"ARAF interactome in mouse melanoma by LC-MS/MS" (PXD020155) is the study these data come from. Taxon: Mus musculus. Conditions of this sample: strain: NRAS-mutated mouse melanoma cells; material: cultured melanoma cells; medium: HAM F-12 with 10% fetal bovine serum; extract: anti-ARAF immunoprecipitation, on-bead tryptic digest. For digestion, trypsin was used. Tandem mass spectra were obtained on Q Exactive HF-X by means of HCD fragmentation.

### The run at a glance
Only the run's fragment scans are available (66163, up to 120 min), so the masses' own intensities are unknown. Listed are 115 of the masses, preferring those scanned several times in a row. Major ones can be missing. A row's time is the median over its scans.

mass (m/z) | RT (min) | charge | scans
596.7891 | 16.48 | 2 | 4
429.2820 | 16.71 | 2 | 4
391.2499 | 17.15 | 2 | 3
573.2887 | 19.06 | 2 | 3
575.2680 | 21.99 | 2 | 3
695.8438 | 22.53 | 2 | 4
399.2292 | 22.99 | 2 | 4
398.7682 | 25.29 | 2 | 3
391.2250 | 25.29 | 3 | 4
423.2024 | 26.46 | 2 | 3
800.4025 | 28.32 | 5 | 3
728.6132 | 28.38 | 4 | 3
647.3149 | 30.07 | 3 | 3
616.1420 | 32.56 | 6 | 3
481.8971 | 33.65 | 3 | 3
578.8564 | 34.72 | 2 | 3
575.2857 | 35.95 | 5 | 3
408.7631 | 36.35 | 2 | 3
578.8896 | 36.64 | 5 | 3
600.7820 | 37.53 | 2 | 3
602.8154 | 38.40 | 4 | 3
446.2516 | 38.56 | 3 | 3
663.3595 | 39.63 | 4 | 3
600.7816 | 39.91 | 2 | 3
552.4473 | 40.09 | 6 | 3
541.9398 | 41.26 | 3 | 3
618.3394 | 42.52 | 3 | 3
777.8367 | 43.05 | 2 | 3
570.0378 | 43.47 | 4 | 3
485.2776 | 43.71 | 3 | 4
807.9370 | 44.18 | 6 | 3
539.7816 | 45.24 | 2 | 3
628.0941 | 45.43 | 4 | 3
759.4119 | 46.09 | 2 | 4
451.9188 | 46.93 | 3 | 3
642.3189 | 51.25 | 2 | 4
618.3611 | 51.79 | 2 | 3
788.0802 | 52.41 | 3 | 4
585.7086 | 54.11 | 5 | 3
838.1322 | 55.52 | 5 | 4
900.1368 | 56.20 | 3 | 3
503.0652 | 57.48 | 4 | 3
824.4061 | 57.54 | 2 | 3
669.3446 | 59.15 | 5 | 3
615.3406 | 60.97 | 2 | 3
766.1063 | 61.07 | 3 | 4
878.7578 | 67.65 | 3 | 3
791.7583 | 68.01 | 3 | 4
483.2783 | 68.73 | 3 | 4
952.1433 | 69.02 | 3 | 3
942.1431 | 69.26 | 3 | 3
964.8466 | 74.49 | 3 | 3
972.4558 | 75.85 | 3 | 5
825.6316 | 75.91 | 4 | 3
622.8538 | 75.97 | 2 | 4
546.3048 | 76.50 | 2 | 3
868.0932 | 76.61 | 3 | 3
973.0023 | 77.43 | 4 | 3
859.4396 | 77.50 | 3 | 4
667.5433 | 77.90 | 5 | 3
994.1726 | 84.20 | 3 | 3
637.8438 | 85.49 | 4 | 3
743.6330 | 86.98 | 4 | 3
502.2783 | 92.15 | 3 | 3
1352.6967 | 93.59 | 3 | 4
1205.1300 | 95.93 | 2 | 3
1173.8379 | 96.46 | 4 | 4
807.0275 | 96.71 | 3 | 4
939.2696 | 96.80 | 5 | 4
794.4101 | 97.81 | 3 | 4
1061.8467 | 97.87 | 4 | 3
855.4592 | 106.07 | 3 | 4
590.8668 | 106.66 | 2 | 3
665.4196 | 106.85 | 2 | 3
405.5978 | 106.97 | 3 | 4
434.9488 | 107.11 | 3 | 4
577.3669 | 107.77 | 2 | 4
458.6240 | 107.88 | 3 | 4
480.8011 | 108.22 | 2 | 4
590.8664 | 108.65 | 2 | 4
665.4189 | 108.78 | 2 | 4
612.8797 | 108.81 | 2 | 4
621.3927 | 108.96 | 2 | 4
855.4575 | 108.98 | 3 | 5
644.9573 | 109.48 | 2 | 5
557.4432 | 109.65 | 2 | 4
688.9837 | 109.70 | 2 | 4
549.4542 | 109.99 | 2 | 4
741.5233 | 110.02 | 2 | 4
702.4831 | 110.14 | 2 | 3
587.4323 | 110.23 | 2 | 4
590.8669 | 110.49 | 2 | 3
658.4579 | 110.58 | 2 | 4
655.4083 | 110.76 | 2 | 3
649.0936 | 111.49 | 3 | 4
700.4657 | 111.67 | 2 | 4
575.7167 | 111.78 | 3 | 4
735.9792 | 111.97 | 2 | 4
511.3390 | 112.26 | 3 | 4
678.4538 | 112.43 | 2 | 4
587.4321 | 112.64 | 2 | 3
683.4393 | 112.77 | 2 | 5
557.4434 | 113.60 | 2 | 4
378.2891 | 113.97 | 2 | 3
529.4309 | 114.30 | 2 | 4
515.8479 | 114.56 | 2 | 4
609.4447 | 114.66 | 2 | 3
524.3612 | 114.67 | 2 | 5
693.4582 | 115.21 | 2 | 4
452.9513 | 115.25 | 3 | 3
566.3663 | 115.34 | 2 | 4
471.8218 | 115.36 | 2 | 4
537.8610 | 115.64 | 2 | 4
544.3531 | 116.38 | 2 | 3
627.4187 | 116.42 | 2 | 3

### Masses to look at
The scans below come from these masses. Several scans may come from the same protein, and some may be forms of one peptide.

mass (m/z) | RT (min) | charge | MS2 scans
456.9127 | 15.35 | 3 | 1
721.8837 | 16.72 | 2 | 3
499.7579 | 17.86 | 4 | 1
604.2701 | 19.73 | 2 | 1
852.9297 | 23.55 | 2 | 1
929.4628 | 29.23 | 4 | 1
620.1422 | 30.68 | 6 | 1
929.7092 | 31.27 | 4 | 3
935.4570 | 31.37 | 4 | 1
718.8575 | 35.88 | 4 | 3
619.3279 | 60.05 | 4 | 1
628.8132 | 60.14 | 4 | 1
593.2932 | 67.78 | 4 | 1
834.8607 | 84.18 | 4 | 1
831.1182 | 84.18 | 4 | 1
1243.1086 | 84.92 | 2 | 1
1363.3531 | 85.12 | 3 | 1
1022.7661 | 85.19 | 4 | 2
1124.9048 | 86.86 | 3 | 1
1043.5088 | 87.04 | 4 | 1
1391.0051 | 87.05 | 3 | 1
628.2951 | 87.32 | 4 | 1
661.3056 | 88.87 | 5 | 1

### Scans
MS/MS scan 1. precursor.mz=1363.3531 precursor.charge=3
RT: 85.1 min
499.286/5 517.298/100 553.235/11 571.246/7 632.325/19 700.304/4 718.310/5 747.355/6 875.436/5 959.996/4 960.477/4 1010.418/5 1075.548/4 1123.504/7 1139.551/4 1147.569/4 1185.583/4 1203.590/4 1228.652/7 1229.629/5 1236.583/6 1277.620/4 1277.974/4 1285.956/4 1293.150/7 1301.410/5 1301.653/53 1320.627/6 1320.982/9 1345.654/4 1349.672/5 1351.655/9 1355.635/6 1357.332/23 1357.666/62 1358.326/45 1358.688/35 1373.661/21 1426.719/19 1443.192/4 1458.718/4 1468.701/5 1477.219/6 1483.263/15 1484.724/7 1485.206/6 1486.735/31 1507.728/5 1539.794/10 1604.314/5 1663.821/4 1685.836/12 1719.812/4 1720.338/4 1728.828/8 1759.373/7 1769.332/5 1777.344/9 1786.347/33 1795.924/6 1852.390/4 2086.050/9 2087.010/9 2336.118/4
Leading candidate: EQQNAFYEILHLPNLTEEQRNGFIQSLKDDPSVSK [90%]
Ions assigned:
499.286: y5-H2O
517.298: y5
553.235: b5-H2O
571.246: b5
632.325: y6
700.304: b6-H2O
718.310: b6
747.355: y7
875.436: y8
959.996: y17^2+
1010.418: b8
1075.548: y10
1123.504: b9
1139.551: y20^2+
1185.583: y11-H2O
1203.590: y11
1236.583: b10
1293.150: y23-NH3^2+
1301.653: y23^2+
1349.672: y24-NH3^2+
1355.635: b11-H2O
1357.332: prec-H2O^3+
1357.666: prec-NH3^3+
1373.661: b11
1426.719: y25^2+
1443.192: b24^2+
1458.718: a12
1468.701: b12-H2O
1483.263: y26^2+
1486.735: b12
1539.794: y27^2+
1604.314: y28^2+
1685.836: y29^2+
1719.812: b29-H2O^2+
1720.338: b29-NH3^2+
1728.828: b29^2+
1759.373: y30^2+
1777.344: b30-H2O^2+
1786.347: b30^2+

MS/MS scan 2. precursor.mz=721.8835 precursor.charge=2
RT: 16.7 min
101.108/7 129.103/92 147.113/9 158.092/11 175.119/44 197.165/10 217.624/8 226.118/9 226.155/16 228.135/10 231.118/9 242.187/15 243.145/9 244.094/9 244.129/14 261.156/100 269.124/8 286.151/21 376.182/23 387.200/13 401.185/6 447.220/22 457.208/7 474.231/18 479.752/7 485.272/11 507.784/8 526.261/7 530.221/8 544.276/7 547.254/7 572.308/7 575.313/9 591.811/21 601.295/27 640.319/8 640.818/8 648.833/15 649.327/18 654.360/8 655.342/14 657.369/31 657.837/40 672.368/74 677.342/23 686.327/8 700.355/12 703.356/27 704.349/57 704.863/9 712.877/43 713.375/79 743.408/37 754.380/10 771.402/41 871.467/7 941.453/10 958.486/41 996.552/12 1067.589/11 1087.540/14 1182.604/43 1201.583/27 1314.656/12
Leading candidate: KLNESQAPKADNK [99%]
Ions assigned:
101.108: a1
129.103: y1-H2O
147.113: y1
226.155: int. PK
228.135: int. LN
242.187: b2
243.145: y2-H2O
244.094: int. NE
244.129: y2-NH3
261.156: y2
376.182: y3
447.220: y4
479.752: y9^2+
485.272: b4
526.261: int. PKADN
544.276: y10^2+
572.308: b5
575.313: y5
591.811: b11^2+
601.295: y11^2+
640.319: b12-NH3^2+
640.818: b12-NH3^2+ isotope
648.833: b12^2+
649.327: y12-NH3^2+
654.360: y6-H2O
655.342: y6-NH3
657.837: y12^2+
672.368: y6
700.355: b6
712.877: prec-H2O^2+
713.375: prec-NH3^2+
743.408: y7
754.380: b7-NH3
771.402: b7
871.467: y8
958.486: y9
996.552: b9
1067.589: b10
1087.540: y10
1182.604: b11
1201.583: y11
1314.656: y12

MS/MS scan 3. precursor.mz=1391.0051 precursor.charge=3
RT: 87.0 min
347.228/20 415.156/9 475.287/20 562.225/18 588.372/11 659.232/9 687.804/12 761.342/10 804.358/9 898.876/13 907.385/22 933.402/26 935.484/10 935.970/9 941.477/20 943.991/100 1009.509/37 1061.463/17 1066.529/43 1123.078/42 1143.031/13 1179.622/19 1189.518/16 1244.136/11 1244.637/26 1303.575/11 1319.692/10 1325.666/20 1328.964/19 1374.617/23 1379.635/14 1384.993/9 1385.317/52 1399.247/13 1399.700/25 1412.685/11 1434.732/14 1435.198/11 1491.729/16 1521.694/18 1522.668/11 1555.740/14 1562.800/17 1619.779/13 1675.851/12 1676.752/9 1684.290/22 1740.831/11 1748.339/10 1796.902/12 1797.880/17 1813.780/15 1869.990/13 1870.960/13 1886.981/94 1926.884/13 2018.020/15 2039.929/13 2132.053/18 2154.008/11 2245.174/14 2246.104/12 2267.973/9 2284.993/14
Leading candidate: ADNNFNKEQQNAFYEILNMPNLNEEQRNGFIQSLK [99%]
Ions assigned:
347.228: y3
415.156: b4
475.287: y4
562.225: b5
588.372: y5
659.232: b6-NH3
687.804: b12^2+
761.342: b13^2+
804.358: b7
898.876: b15-NH3^2+
907.385: b15^2+
933.402: b8
935.484: y16-NH3^2+
943.991: y16^2+
1009.509: y17^2+
1061.463: b9
1066.529: y18^2+
1123.078: y19^2+
1143.031: b19^2+
1179.622: y20^2+
1189.518: b10
1244.136: y21^2+
1244.637: y21^2+ isotope
1303.575: b11
1319.692: y11
1325.666: y22^2+
1374.617: b12
1384.993: prec-H2O^3+
1385.317: prec-NH3^3+
1434.732: y24^2+
1491.729: y25^2+
1521.694: b13
1562.800: y13
1619.779: y27^2+
1675.851: y14
1684.290: y28^2+
1748.339: y29^2+
1796.902: y30-NH3^2+
1813.780: b15
1886.981: y16
1926.884: b16
2018.020: y17
2039.929: b17
2132.053: y18
2154.008: b18
2245.174: y19
2267.973: b19-NH3
2284.993: b19

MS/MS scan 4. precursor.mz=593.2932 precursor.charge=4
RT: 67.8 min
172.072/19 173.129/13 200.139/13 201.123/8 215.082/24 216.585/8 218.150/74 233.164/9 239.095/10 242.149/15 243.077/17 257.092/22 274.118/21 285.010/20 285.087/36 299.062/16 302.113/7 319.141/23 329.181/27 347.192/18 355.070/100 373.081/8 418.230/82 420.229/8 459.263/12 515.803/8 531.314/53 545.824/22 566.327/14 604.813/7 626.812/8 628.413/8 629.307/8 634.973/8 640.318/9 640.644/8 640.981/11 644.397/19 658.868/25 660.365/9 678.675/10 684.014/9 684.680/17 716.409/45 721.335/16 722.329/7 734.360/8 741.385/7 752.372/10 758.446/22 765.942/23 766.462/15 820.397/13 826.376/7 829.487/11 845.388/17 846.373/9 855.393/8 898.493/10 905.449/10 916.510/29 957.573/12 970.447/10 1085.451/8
Leading candidate: NGFIQSLKDDPSQSANLLAEAK with an aluminium ion in place of three protons (+23.958 Da); the site is not settled [40%] / none of these [60%]
Ions assigned:
172.072: b2
200.139: y2-H2O
201.123: y2-NH3
218.150: y2
302.113: b3-NH3
319.141: b3
329.181: y3-H2O
347.192: y3
418.230: y4
531.314: y5
629.307: b6-H2O
644.397: y6
684.680: y19^3+
758.446: y7
829.487: y8
898.493: y9-H2O
916.510: y9

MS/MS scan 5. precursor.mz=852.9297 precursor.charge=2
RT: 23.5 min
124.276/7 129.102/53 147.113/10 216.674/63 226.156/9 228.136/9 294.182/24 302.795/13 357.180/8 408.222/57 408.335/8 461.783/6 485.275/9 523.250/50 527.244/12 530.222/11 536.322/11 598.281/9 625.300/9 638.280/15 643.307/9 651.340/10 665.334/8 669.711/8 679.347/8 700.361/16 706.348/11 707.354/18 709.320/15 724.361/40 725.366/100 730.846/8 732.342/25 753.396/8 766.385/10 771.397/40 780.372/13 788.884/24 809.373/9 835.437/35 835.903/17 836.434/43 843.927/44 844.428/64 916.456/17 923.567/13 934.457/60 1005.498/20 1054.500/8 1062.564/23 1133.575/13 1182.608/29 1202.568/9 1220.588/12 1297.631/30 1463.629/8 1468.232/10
Leading candidate: LNESQAPKADN(deam)KFNK [60%] / LNESQAKPADN(deam)KFNK [30%]
These differ by one swap of neighbours.
Ions assigned (top candidate):
129.102: y1-H2O
147.113: y1
228.136: b2
357.180: b3
408.222: y3
527.244: int. PKADN(deam)
536.322: y4
625.300: b6-H2O
643.307: b6
651.340: y5
730.846: y13-NH3^2+
766.385: y6
843.927: prec-H2O^2+
844.428: prec-NH3^2+
1054.500: b10
1062.564: y9
1133.575: y10
1297.631: b12

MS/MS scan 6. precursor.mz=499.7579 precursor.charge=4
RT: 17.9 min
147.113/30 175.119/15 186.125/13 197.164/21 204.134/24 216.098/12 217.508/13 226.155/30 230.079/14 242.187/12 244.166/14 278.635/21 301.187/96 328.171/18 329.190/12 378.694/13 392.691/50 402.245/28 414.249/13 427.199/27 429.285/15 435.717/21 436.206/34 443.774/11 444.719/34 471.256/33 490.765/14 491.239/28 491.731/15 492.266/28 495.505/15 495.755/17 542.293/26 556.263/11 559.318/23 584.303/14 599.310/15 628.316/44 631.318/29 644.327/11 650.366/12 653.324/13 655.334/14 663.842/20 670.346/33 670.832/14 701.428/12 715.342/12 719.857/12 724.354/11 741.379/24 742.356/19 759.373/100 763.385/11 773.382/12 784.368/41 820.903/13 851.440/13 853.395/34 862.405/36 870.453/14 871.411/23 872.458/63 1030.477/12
Leading candidate: KLNDAQAPKEEDNNKPGK [99%]
Ions assigned:
147.113: y1
186.125: y2-H2O
204.134: y2
242.187: b2
301.187: y3
329.190: y6^2+
429.285: y4
471.256: b4
495.505: prec-NH3^4+
495.755: prec-NH3^4+ isotope
542.293: b5
628.316: y11^2+
653.324: b6-NH3
655.334: y12-NH3^2+
663.842: y12^2+
670.346: b6
724.354: b7-NH3
741.379: b7
763.385: y14^2+
784.368: b14^2+
820.903: y15^2+
1030.477: y9

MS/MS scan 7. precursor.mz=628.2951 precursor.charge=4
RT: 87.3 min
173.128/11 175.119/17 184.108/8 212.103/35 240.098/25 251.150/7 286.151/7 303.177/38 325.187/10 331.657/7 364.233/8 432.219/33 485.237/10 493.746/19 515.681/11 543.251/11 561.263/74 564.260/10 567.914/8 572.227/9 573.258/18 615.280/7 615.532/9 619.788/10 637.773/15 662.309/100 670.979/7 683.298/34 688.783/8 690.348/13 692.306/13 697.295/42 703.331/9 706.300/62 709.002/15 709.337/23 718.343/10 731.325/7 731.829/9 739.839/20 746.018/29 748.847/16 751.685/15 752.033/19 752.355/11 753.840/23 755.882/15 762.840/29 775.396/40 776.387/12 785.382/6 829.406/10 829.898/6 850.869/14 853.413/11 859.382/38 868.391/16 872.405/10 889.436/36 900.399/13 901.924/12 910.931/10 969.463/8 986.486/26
Leading candidate: none found

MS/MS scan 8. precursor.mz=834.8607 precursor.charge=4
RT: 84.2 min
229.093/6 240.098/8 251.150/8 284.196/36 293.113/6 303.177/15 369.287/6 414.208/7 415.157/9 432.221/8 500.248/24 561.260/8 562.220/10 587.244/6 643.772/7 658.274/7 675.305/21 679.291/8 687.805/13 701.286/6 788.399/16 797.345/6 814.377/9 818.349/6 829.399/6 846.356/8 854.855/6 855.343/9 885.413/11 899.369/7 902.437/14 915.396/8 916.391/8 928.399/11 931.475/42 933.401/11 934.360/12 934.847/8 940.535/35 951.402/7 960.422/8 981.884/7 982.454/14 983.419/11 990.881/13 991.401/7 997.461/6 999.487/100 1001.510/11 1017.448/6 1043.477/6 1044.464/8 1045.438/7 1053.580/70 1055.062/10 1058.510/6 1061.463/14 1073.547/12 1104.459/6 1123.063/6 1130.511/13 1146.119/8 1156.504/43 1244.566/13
Relative to scan 3, the neutral mass is about 834.58 Da lighter. Shared peaks include that scan's b4, b5, b8, b9 and b12^2+. Shifted by that mass, divided by the ion's charge: scan 3's y24^2+ to 1017.448 (y16^2+ here).
Leading candidate: ADNNFNKEQQNAFYEILNMPNLNEEQR, carrying an iron(III) ion in place of three protons (+52.911 Da) at an undetermined site [90%]
Ions assigned:
229.093: int. NN
303.177: y2
414.208: y3-H2O
415.157: b4
432.221: y3
500.248: y8^2+
561.260: y4
562.220: b5
643.772: b11-NH3^2+
658.274: y5-NH3
675.305: y5
679.291: b12-NH3^2+
687.805: b12^2+
788.399: y6
818.349: y13-NH3^2+
885.413: y7-NH3
899.369: y14-H2O^2+
902.437: y7
915.396: b8-H2O
916.391: b8-NH3
933.401: b8
981.884: b16-NH3^2+
982.454: y8-NH3
999.487: y8
1017.448: y16^2+
1061.463: b9
1130.511: y9
1244.566: y10

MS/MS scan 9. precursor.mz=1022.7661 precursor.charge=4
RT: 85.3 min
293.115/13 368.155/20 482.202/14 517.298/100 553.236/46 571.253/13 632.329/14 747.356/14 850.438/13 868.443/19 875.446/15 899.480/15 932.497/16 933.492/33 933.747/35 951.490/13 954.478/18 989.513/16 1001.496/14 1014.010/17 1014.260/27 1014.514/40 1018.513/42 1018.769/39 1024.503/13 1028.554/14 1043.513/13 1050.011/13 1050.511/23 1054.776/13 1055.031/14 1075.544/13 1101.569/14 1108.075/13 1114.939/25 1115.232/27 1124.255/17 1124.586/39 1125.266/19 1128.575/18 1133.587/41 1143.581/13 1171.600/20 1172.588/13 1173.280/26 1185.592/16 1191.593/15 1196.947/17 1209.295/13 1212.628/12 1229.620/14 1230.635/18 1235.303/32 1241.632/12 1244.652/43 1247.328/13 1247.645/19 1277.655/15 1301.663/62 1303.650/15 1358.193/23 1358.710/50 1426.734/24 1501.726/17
The same neutral mass as scan 1, in a different charge state and at about the same time. Shared peaks include that scan's b5, y5, y6, y7, y8, y10, y23^2+ and y25^2+.
Leading candidate: EQQNAFYEILHLPNLTEEQRNGFIQSLKDDPSVSK [90%]
Ions assigned:
368.155: b3-H2O
482.202: b4-H2O
517.298: y5
553.236: b5-H2O
571.253: b5
632.329: y6
747.356: y7
875.446: y8
951.490: y25^3+
1018.513: prec-NH3^4+
1018.769: prec-NH3^4+ isotope
1075.544: y10
1124.255: y29^3+
1124.586: y29^3+ isotope
1173.280: y30^3+
1185.592: y11-H2O
1196.947: y31^3+
1277.655: y33^3+
1301.663: y23^2+
1358.193: y24^2+
1426.734: y25^2+

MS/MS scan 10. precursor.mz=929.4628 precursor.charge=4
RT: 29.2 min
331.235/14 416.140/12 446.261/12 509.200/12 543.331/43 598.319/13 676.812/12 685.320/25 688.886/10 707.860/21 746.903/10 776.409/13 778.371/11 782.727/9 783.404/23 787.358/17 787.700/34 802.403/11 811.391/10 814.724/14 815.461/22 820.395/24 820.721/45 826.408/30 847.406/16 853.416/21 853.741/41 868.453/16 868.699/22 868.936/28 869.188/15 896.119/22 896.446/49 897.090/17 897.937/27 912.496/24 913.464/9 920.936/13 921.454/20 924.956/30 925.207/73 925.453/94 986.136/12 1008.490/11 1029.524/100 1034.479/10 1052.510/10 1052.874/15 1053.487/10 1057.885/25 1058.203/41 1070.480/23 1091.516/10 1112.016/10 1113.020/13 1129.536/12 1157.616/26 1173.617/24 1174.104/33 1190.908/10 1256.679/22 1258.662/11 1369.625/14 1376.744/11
Leading candidate: EDGNKPGKEDGNKPGKEDGNGVHVVKPGDTVNDIAK [90%]
Ions assigned:
331.235: y3
416.140: b4
446.261: y4
676.812: b13-NH3^2+
685.320: b13^2+
746.903: y14^2+
782.727: y23^3+
787.358: b23^3+
787.700: b23^3+ isotope
820.395: b24^3+
826.408: b8
853.416: b25^3+
896.119: b26^3+
896.446: b26^3+ isotope
924.956: prec-H2O^4+
925.207: prec-NH3^4+
925.453: prec-NH3^4+ isotope
1029.524: y10
1052.510: b31^3+
1053.487: b21-H2O^2+
1057.885: y31^3+
1070.480: b10
1112.016: b22^2+
1157.616: y11
1173.617: y23^2+
1256.679: y12
1369.625: b13

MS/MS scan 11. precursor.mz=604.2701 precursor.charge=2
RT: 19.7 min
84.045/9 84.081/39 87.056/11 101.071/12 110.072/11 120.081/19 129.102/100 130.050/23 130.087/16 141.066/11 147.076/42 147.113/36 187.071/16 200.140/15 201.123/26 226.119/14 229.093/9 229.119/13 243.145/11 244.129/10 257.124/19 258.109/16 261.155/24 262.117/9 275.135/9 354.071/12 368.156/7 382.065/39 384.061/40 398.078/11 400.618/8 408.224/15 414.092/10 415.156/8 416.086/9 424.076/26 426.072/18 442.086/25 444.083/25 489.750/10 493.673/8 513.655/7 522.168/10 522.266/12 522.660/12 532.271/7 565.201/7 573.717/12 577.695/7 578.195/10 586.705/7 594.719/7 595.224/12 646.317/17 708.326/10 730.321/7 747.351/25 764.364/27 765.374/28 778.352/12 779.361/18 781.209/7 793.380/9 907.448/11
Leading candidate: ADNNFNKEQQ [99%]
Ions assigned:
84.045: E-H2O immonium
84.081: K-NH3 immonium
87.056: N immonium
101.071: Q immonium
120.081: F immonium
130.050: y1-NH3
147.076: y1
187.071: b2
257.124: y2-H2O
258.109: y2-NH3
275.135: y2
415.156: b4
532.271: y4
646.317: y5
793.380: y6

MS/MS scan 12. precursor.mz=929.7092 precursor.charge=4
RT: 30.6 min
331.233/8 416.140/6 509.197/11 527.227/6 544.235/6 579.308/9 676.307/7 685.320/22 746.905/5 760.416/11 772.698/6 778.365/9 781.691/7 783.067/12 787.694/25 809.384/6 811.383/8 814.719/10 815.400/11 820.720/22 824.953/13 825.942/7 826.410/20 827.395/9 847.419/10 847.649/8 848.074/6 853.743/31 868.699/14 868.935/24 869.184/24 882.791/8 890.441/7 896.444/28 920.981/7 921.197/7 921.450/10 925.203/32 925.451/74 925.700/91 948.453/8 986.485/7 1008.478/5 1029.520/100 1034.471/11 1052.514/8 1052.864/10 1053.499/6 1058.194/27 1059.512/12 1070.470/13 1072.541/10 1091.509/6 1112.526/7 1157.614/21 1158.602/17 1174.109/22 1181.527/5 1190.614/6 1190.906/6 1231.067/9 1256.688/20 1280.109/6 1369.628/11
Compared with scan 10, the neutral mass is about 0.99 Da heavier. Recurring here: scan 10's b10, b13, b13^2+, y3, y10, y11, y12 and y14^2+. Shifted by that mass, divided by the ion's charge: scan 10's b22^2+ to 1112.526, b23^3+ to 787.694, b24^3+ to 820.720, b25^3+ to 853.743, b26^3+ to 896.444.
Leading candidate: EDGNKPGKEDGNKPGKEDGN(deam)GVHVVKPGDTVNDIAK [85%] / none of these [15%]
Ions assigned:
331.233: y3
416.140: b4
527.227: b10-NH3^2+
544.235: b5
579.308: y11^2+
676.307: b13-H2O^2+
685.320: b13^2+
746.905: y14^2+
760.416: y7
783.067: y23^3+
787.694: b23^3+
809.384: b8-NH3
820.720: b24^3+
824.953: y16^2+
826.410: b8
853.743: b25^3+
882.791: y26^3+
896.444: b26^3+
925.203: prec-H2O^4+
925.451: prec-NH3^4+
925.700: prec-NH3^4+ isotope
948.453: b18^2+
1029.520: y10
1034.471: b20^2+
1052.864: b31^3+
1058.194: y31^3+
1070.470: b10
1112.526: b22^2+
1157.614: y11
1174.109: y23^2+
1256.688: y12
1280.109: b25^2+
1369.628: b13

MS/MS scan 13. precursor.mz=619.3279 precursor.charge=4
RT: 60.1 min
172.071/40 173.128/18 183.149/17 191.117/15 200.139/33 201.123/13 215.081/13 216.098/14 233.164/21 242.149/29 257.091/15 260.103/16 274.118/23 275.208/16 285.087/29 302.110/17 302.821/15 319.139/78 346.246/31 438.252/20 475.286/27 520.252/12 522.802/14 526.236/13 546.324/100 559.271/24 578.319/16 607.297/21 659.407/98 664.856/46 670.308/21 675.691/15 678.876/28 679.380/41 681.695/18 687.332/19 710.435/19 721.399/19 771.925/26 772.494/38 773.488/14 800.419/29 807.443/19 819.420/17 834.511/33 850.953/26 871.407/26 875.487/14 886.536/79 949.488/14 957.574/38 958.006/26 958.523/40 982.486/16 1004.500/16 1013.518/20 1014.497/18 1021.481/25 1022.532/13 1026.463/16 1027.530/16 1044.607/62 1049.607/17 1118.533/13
Leading candidate: NGFIQSLKDDPSQSANLLAEAKK [99%]
Ions assigned:
172.071: b2
173.128: int. SL-CO
200.139: int. AK
201.123: int. SL
216.098: int. QS
242.149: int. IQ
275.208: y2
302.110: b3-NH3
319.139: b3
346.246: y3
475.286: y4
522.802: y10^2+
546.324: y5
578.319: y11-NH3^2+
659.407: y6
678.876: y13^2+
679.380: y13^2+ isotope
681.695: y19^3+
772.494: y7
886.536: y8
949.488: y18-NH3^2+
957.574: y9
958.006: y18^2+
1013.518: y19-NH3^2+
1044.607: y10
1118.533: b10

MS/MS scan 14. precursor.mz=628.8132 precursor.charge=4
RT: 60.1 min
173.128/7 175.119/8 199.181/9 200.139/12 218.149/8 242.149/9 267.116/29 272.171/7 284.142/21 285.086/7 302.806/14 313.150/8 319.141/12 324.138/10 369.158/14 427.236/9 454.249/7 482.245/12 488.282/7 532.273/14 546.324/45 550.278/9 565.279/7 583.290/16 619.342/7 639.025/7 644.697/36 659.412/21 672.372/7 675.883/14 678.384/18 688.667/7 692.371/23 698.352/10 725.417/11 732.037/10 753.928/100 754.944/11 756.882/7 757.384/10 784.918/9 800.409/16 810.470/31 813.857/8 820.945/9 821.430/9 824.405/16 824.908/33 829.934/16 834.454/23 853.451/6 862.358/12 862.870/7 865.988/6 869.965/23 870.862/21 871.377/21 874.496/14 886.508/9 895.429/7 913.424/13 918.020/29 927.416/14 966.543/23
Leading candidate: unknown

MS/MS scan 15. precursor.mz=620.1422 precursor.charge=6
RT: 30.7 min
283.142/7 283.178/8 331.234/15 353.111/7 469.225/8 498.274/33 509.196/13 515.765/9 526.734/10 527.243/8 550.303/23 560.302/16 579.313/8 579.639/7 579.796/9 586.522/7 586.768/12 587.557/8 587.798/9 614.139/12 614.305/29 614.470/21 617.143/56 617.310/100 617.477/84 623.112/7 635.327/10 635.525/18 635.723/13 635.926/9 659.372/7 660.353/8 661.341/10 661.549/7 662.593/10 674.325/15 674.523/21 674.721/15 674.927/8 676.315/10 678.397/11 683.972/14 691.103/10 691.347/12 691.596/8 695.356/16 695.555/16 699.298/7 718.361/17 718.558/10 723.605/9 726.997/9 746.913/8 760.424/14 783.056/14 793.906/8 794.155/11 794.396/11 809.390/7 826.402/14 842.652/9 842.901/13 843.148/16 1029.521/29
Leading candidate: EDGNKPGKEDGNKPGKEDGN(deam)GVHVVKPGDTVNDIAK [40%] / EDGN(deam)KPGKEDGNKPGKEDGNGVHVVKPGDTVNDIAK [15%] / EDGNKPGKEDGN(deam)KPGKEDGNGVHVVKPGDTVNDIAK [10%] / none of these [35%]
These differ only in where the modification sits.
Ions assigned (top candidate):
283.178: int. KPG
331.234: y3
469.225: b9-H2O^2+
498.274: y14^3+
526.734: b10-H2O^2+
527.243: int. PGKED
550.303: y16^3+
560.302: y5
579.313: y11^2+
617.143: prec-H2O^6+
617.310: prec-NH3^6+
617.477: prec-NH3^6+ isotope
659.372: y6
676.315: b13-H2O^2+
746.913: y14^2+
760.424: y7
783.056: y23^3+
809.390: b8-NH3
826.402: b8
1029.521: y10

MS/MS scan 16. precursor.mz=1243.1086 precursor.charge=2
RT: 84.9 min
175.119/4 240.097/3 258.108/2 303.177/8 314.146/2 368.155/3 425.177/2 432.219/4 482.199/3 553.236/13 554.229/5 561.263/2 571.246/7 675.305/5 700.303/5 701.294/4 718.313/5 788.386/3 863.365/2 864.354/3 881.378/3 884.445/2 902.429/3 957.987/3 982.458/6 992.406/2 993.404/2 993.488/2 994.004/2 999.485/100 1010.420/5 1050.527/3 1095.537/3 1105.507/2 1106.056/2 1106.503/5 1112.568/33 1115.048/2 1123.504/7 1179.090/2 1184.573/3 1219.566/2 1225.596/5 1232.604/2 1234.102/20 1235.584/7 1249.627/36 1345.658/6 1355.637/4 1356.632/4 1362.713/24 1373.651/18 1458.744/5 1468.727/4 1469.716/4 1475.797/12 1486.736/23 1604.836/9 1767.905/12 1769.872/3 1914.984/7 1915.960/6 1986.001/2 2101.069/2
Leading candidate: EQQNAFYEILHLPNLNEEQR [98%]
Ions assigned:
175.119: y1
240.097: b2-H2O
258.108: b2
303.177: y2
314.146: int. QNA
368.155: b3-H2O
432.219: y3
482.199: b4-H2O
553.236: b5-H2O
561.263: y4
571.246: b5
675.305: y5
700.303: b6-H2O
701.294: b6-NH3
718.313: b6
788.386: y6
863.365: b7-H2O
864.354: b7-NH3
881.378: b7
902.429: y7
957.987: y15^2+
982.458: y8-NH3
992.406: b8-H2O
993.404: b8-H2O isotope
999.485: y8
1010.420: b8
1050.527: y17^2+
1095.537: y9-NH3
1112.568: y9
1123.504: b9
1219.566: b10-NH3
1232.604: y10-NH3
1234.102: prec-H2O^2+
1249.627: y10
1345.658: a11
1355.637: b11-H2O
1356.632: b11-NH3
1362.713: y11
1373.651: b11
1458.744: a12
1468.727: b12-H2O
1469.716: b12-NH3
1475.797: y12
1486.736: b12
1604.836: y13
1767.905: y14
1914.984: y15
1986.001: y16

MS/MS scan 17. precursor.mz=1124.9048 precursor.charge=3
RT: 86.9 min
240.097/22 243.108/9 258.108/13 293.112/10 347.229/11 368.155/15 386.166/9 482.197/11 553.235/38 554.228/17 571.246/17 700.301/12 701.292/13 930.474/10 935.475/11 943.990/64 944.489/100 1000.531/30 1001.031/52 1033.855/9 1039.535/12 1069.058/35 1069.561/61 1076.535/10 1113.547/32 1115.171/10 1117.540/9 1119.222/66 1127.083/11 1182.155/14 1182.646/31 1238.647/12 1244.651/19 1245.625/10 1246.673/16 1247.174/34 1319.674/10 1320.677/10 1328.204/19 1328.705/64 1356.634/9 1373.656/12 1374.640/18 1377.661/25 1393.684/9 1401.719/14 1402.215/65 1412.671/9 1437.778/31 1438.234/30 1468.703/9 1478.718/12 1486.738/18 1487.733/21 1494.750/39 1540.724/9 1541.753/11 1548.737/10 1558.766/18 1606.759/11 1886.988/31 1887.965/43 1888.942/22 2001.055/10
Relative to scan 16, the neutral mass is about 887.49 Da heavier. Shared peaks include scan 16's b2, b5, b11 and b12. Moved by the same mass, divided by the ion's charge: that scan's y8 to 1886.988 (y16 here), y15^2+ to 1401.719 (y23^2+ here).
Leading candidate: EQQNAFYEILHLPNLNEEQRNGFIQSLK [90%]
Ions assigned:
240.097: b2-H2O
258.108: b2
347.229: y3
368.155: b3-H2O
386.166: b3
482.197: b4-H2O
553.235: b5-H2O
554.228: b5-NH3
571.246: b5
700.301: b6-H2O
701.292: b6-NH3
935.475: y16-NH3^2+
943.990: y16^2+
944.489: y16^2+ isotope
1000.531: y17^2+
1001.031: y17^2+ isotope
1069.058: y18^2+
1069.561: y18^2+ isotope
1119.222: prec-NH3^3+
1182.155: y20^2+
1246.673: y21^2+
1247.174: y21^2+ isotope
1319.674: y22-NH3^2+
1328.204: y22^2+
1356.634: b11-NH3
1373.656: b11
1401.719: y23^2+
1468.703: b12-H2O
1486.738: b12
1487.733: b12 isotope
1548.737: b26-NH3^2+
1886.988: y16

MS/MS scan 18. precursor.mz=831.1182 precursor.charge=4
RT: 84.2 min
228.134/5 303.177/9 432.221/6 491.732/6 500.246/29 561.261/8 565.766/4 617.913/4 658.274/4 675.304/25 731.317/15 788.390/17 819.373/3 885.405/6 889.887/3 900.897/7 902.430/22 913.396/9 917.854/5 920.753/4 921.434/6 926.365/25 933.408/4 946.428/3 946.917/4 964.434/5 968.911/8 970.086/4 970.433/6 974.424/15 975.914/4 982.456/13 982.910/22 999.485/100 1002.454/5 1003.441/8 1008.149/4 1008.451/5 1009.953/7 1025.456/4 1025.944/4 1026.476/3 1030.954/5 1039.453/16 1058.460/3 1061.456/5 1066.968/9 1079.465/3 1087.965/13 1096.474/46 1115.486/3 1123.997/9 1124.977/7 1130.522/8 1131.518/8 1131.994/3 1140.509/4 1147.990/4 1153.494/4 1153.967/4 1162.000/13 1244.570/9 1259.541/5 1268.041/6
Against scan 8, this peptide measures about 14.97 Da lighter. Recurring here: that scan's y4, y5, y6, y7, y8, y8^2+, y9 and y10. Moved by the same mass, divided by the ion's charge: scan 8's y16^2+ to 1009.953.
Leading candidate: ADNNFNKEQQNAFYEILNMPNLNEEQR, carrying a calcium ion in place of two protons (+37.947 Da) at an undetermined site [90%]
Ions assigned:
228.134: int. LN
303.177: y2
432.221: y3
491.732: y8-NH3^2+
500.246: y8^2+
561.261: y4
565.766: y9^2+
658.274: y5-NH3
675.304: y5
788.390: y6
819.373: y13^2+
885.405: y7-NH3
900.897: y14^2+
902.430: y7
917.854: b15-NH3^2+
920.753: y22^3+
926.365: b15^2+
933.408: b8
974.424: y15^2+
982.456: y8-NH3
982.910: b16^2+
999.485: y8
1009.953: y16^2+
1039.453: b17^2+
1058.460: y17-NH3^2+
1061.456: b9
1066.968: y17^2+
1087.965: b18-NH3^2+
1096.474: b18^2+
1130.522: y9
1131.518: y9 isotope
1153.494: b19-NH3^2+
1162.000: b19^2+
1244.570: y10
1259.541: y20^2+

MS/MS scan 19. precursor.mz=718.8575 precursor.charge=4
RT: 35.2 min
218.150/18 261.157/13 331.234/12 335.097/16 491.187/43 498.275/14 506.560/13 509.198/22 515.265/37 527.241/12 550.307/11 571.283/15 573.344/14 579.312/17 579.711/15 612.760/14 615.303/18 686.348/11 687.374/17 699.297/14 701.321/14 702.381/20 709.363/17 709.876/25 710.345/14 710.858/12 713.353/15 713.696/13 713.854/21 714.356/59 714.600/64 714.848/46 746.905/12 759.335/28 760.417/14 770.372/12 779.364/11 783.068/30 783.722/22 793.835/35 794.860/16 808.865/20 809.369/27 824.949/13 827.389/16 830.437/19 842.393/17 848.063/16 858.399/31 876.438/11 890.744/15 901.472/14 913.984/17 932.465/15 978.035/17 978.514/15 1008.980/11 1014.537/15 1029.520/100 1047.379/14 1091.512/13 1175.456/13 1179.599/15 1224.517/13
Leading candidate: EDGN(-nh3)KPGKEDGNGVHVVKPGDTVNDIAK [30%] / EDGNKPGKEDGN(-nh3)GVHVVKPGDTVNDIAK [5%] / none of these [65%]
These differ only in where the modification sits.
Ions assigned (top candidate):
218.150: y2
331.234: y3
498.275: y14^3+
506.560: b15^3+
509.198: b5-H2O
515.265: y10^2+
550.307: y16^3+
579.312: y11^2+
612.760: b12^2+
615.303: b18^3+
714.356: prec-H2O^4+
714.600: prec-NH3^4+
714.848: prec-NH3^4+ isotope
746.905: y14^2+
759.335: b15^2+
760.417: y7
808.865: b16^2+
809.369: b8
824.949: y16^2+
848.063: b25^3+
858.399: b17^2+
901.472: y18-H2O^2+
932.465: y9
1029.520: y10
1224.517: b12

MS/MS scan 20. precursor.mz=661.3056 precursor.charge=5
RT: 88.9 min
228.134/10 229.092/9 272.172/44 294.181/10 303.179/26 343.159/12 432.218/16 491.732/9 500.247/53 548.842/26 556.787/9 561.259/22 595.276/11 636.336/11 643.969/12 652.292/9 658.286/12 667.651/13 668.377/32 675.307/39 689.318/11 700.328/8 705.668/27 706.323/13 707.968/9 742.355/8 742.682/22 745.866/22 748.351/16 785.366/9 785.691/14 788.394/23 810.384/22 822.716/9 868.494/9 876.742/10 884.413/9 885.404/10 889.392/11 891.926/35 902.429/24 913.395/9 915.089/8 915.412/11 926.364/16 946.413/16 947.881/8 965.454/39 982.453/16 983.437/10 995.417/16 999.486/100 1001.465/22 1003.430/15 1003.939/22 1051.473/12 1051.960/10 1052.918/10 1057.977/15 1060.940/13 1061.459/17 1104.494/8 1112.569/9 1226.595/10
Leading candidate: ADNNFNKEQQNAFYEILN(deam)M(ox)PNLNEEQR selected as M+2 [60%] / ADNNFNKEQQN(deam)AFYEILNM(ox)PNLNEEQR selected as M+2 [15%] / ADNNFNKEQQNAFYEILNM(ox)PNLNEEQR selected as M+3 [10%] / none of these [15%]
The 1 Da shift has two readings: isotope or deamidation.
Ions assigned (top candidate):
303.179: y2
432.218: y3
491.732: y8-NH3^2+
500.247: y8^2+
561.259: y4
595.276: b10^2+
652.292: b11^2+
658.286: y5-NH3
675.307: y5
788.394: y6
884.413: y7-H2O
885.404: y7-NH3
902.429: y7
915.412: b8-H2O
982.453: y8-NH3
999.486: y8
1061.459: b9

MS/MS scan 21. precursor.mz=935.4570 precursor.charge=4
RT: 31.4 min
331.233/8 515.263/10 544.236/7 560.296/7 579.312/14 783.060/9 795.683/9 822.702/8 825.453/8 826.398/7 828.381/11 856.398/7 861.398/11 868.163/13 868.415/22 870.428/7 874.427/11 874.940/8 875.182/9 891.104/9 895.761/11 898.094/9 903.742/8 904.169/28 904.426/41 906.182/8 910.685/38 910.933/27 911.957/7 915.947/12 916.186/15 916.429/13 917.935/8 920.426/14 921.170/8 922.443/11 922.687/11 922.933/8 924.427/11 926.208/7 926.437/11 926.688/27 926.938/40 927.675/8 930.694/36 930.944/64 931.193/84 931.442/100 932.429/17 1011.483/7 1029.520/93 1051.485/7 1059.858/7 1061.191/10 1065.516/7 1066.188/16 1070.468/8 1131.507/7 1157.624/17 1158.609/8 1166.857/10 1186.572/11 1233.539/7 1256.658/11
Leading candidate: EDGNKPGKEDGNKPGKEDGNGVHVVKPGDTVNDIAK with an aluminium ion in place of three protons (+23.958 Da); the site is not settled [40%] / none of these [60%]
Ions assigned:
331.233: y3
515.263: y10^2+
544.236: b5
560.296: y5
579.312: y11^2+
826.398: b8
828.381: b24^3+
861.398: b25^3+
930.944: prec-H2O^4+
931.193: prec-NH3^4+
931.442: prec-NH3^4+ isotope
1029.520: y10
1070.468: b10
1157.624: y11
1233.539: b24-NH3^2+

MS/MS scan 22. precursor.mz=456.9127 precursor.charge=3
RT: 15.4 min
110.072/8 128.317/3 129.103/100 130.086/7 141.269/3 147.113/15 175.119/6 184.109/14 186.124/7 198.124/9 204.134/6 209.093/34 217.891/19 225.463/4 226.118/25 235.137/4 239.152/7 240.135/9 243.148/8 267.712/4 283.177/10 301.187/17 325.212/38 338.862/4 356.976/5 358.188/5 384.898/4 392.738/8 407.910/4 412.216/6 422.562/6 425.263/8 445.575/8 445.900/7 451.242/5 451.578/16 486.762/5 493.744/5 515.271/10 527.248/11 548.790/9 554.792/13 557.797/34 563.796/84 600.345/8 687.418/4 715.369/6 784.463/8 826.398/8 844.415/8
Leading candidate: NKPGKEDGNKPGK [99%]
Ions assigned:
129.103: y1-H2O
130.086: y1-NH3
147.113: y1
186.124: y2-H2O
204.134: y2
226.118: b2-NH3
243.148: b2
283.177: y3-H2O
301.187: y3
358.188: y7^2+
412.216: int. PGKE
451.242: prec-NH3^3+
486.762: y9^2+
515.271: y10^2+
527.248: int. PGKED
554.792: y11-H2O^2+
563.796: y11^2+
600.345: y6
715.369: y7
826.398: b8
844.415: y8

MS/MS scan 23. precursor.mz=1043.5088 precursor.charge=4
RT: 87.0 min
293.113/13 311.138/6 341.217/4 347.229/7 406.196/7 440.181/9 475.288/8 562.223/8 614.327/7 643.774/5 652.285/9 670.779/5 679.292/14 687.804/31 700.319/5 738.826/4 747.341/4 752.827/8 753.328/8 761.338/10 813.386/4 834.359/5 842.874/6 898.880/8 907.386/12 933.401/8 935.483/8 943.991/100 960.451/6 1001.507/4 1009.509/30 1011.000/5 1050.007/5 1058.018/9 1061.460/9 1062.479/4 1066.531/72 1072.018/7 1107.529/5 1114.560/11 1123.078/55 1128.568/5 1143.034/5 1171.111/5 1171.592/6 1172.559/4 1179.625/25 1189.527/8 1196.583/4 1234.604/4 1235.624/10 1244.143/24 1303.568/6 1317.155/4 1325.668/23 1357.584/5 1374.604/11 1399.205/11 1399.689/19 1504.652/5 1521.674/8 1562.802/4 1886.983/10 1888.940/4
The same neutral mass as scan 3, in a different charge state and at about the same time. Recurring here: scan 3's y16, y16^2+, y17^2+, y18^2+, y19^2+, y20^2+, y21^2+ and y22^2+.
Leading candidate: ADNNFNKEQQNAFYEILNMPNLNEEQRNGFIQSLK [90%]
Ions assigned:
293.113: int. YE
311.138: int. FY
341.217: int. ILN
347.229: y3
406.196: int. YEI
440.181: int. FYE
475.288: y4
562.223: b5
643.774: b11-NH3^2+
652.285: b11^2+
679.292: b12-NH3^2+
687.804: b12^2+
752.827: b13-NH3^2+
753.328: b13-NH3^2+ isotope
761.338: b13^2+
834.359: b14-NH3^2+
842.874: b14^2+
898.880: b15-NH3^2+
907.386: b15^2+
933.401: b8
935.483: y16-NH3^2+
943.991: y16^2+
1009.509: y17^2+
1058.018: y18-NH3^2+
1061.460: b9
1066.531: y18^2+
1114.560: y19-NH3^2+
1123.078: y19^2+
1143.034: b19^2+
1171.111: y20-NH3^2+
1179.625: y20^2+
1189.527: b10
1235.624: y21-NH3^2+
1244.143: y21^2+
1303.568: b11
1317.155: y22-NH3^2+
1325.668: y22^2+
1357.584: b12-NH3
1374.604: b12
1399.205: y23^2+
1504.652: b13-NH3
1521.674: b13
1562.802: y13
1886.983: y16

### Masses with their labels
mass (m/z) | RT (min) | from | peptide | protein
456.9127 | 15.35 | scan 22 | NKPGKEDGNKPGK | spa of Staphylococcus aureus, a contaminant
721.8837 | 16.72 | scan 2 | KLNESQAPKADNK | spa of Staphylococcus aureus, a contaminant
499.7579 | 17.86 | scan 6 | KLNDAQAPKEEDNNKPGK | spa of Staphylococcus aureus, a contaminant
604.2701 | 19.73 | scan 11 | ADNNFNKEQQ | spa of Staphylococcus aureus, a contaminant
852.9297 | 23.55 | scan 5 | LNESQAPKADN(deam)KFNK (uncertain) | spa of Staphylococcus aureus, a contaminant, if the peptide is right
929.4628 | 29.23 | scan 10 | EDGNKPGKEDGNKPGKEDGNGVHVVKPGDTVNDIAK | spa of Staphylococcus aureus, a contaminant
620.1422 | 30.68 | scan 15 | EDGNKPGKEDGNKPGKEDGN(deam)GVHVVKPGDTVNDIAK (only a guess) | spa of Staphylococcus aureus, a contaminant, if the peptide is right
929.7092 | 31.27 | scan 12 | EDGNKPGKEDGNKPGKEDGN(deam)GVHVVKPGDTVNDIAK | spa of Staphylococcus aureus, a contaminant
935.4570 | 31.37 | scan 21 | EDGNKPGKEDGNKPGKEDGNGVHVVKPGDTVNDIAK with an aluminium ion in place of three protons (+23.958 Da); the site is not settled (only a guess) | spa of Staphylococcus aureus, a contaminant, if the peptide is right
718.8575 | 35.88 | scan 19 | EDGN(-nh3)KPGKEDGNGVHVVKPGDTVNDIAK (only a guess) | spa of Staphylococcus aureus, a contaminant, if the peptide is right
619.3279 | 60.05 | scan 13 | NGFIQSLKDDPSQSANLLAEAKK | spa of Staphylococcus aureus, a contaminant
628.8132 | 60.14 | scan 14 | no label | -
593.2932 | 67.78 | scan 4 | NGFIQSLKDDPSQSANLLAEAK + an aluminium ion in place of three protons (+23.958 Da) (site open) (only a guess) | spa of Staphylococcus aureus, a contaminant, if the peptide is right
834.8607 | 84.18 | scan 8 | ADNNFNKEQQNAFYEILNMPNLNEEQR and an iron(III) ion in place of three protons (+52.911 Da), position not fixed by the fragments | spa of Staphylococcus aureus, a contaminant
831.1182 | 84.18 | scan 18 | ADNNFNKEQQNAFYEILNMPNLNEEQR, carrying a calcium ion in place of two protons (+37.947 Da) at an undetermined site | spa of Staphylococcus aureus, a contaminant
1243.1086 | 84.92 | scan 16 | EQQNAFYEILHLPNLNEEQR | spa of Staphylococcus aureus, a contaminant
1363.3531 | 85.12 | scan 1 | EQQNAFYEILHLPNLTEEQRNGFIQSLKDDPSVSK | spa of Staphylococcus aureus, a contaminant
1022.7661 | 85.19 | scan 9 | EQQNAFYEILHLPNLTEEQRNGFIQSLKDDPSVSK | spa of Staphylococcus aureus, a contaminant
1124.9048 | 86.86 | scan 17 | EQQNAFYEILHLPNLNEEQRNGFIQSLK | spa of Staphylococcus aureus, a contaminant
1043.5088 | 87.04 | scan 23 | ADNNFNKEQQNAFYEILNMPNLNEEQRNGFIQSLK | spa of Staphylococcus aureus, a contaminant
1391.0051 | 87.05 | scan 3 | ADNNFNKEQQNAFYEILNMPNLNEEQRNGFIQSLK | spa of Staphylococcus aureus, a contaminant
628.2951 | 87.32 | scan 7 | no label | -
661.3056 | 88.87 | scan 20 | ADNNFNKEQQNAFYEILN(deam)M(ox)PNLNEEQR selected as M+2 (uncertain) | spa of Staphylococcus aureus, a contaminant

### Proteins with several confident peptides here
- Scans 1, 2, 3, 6, 8, 9, 10, 11, 12, 13, 16, 17, 18, 20, 22 and 23: 11 peptides of Immunoglobulin G-binding protein A (spa, P38507, Staphylococcus aureus), a common contaminant. These scans cover residues 154-215, 219-246, 277-311, 319-344 and 393-428 of its 508 residues. Scans 4, 5, 15, 19 and 21 may belong here too.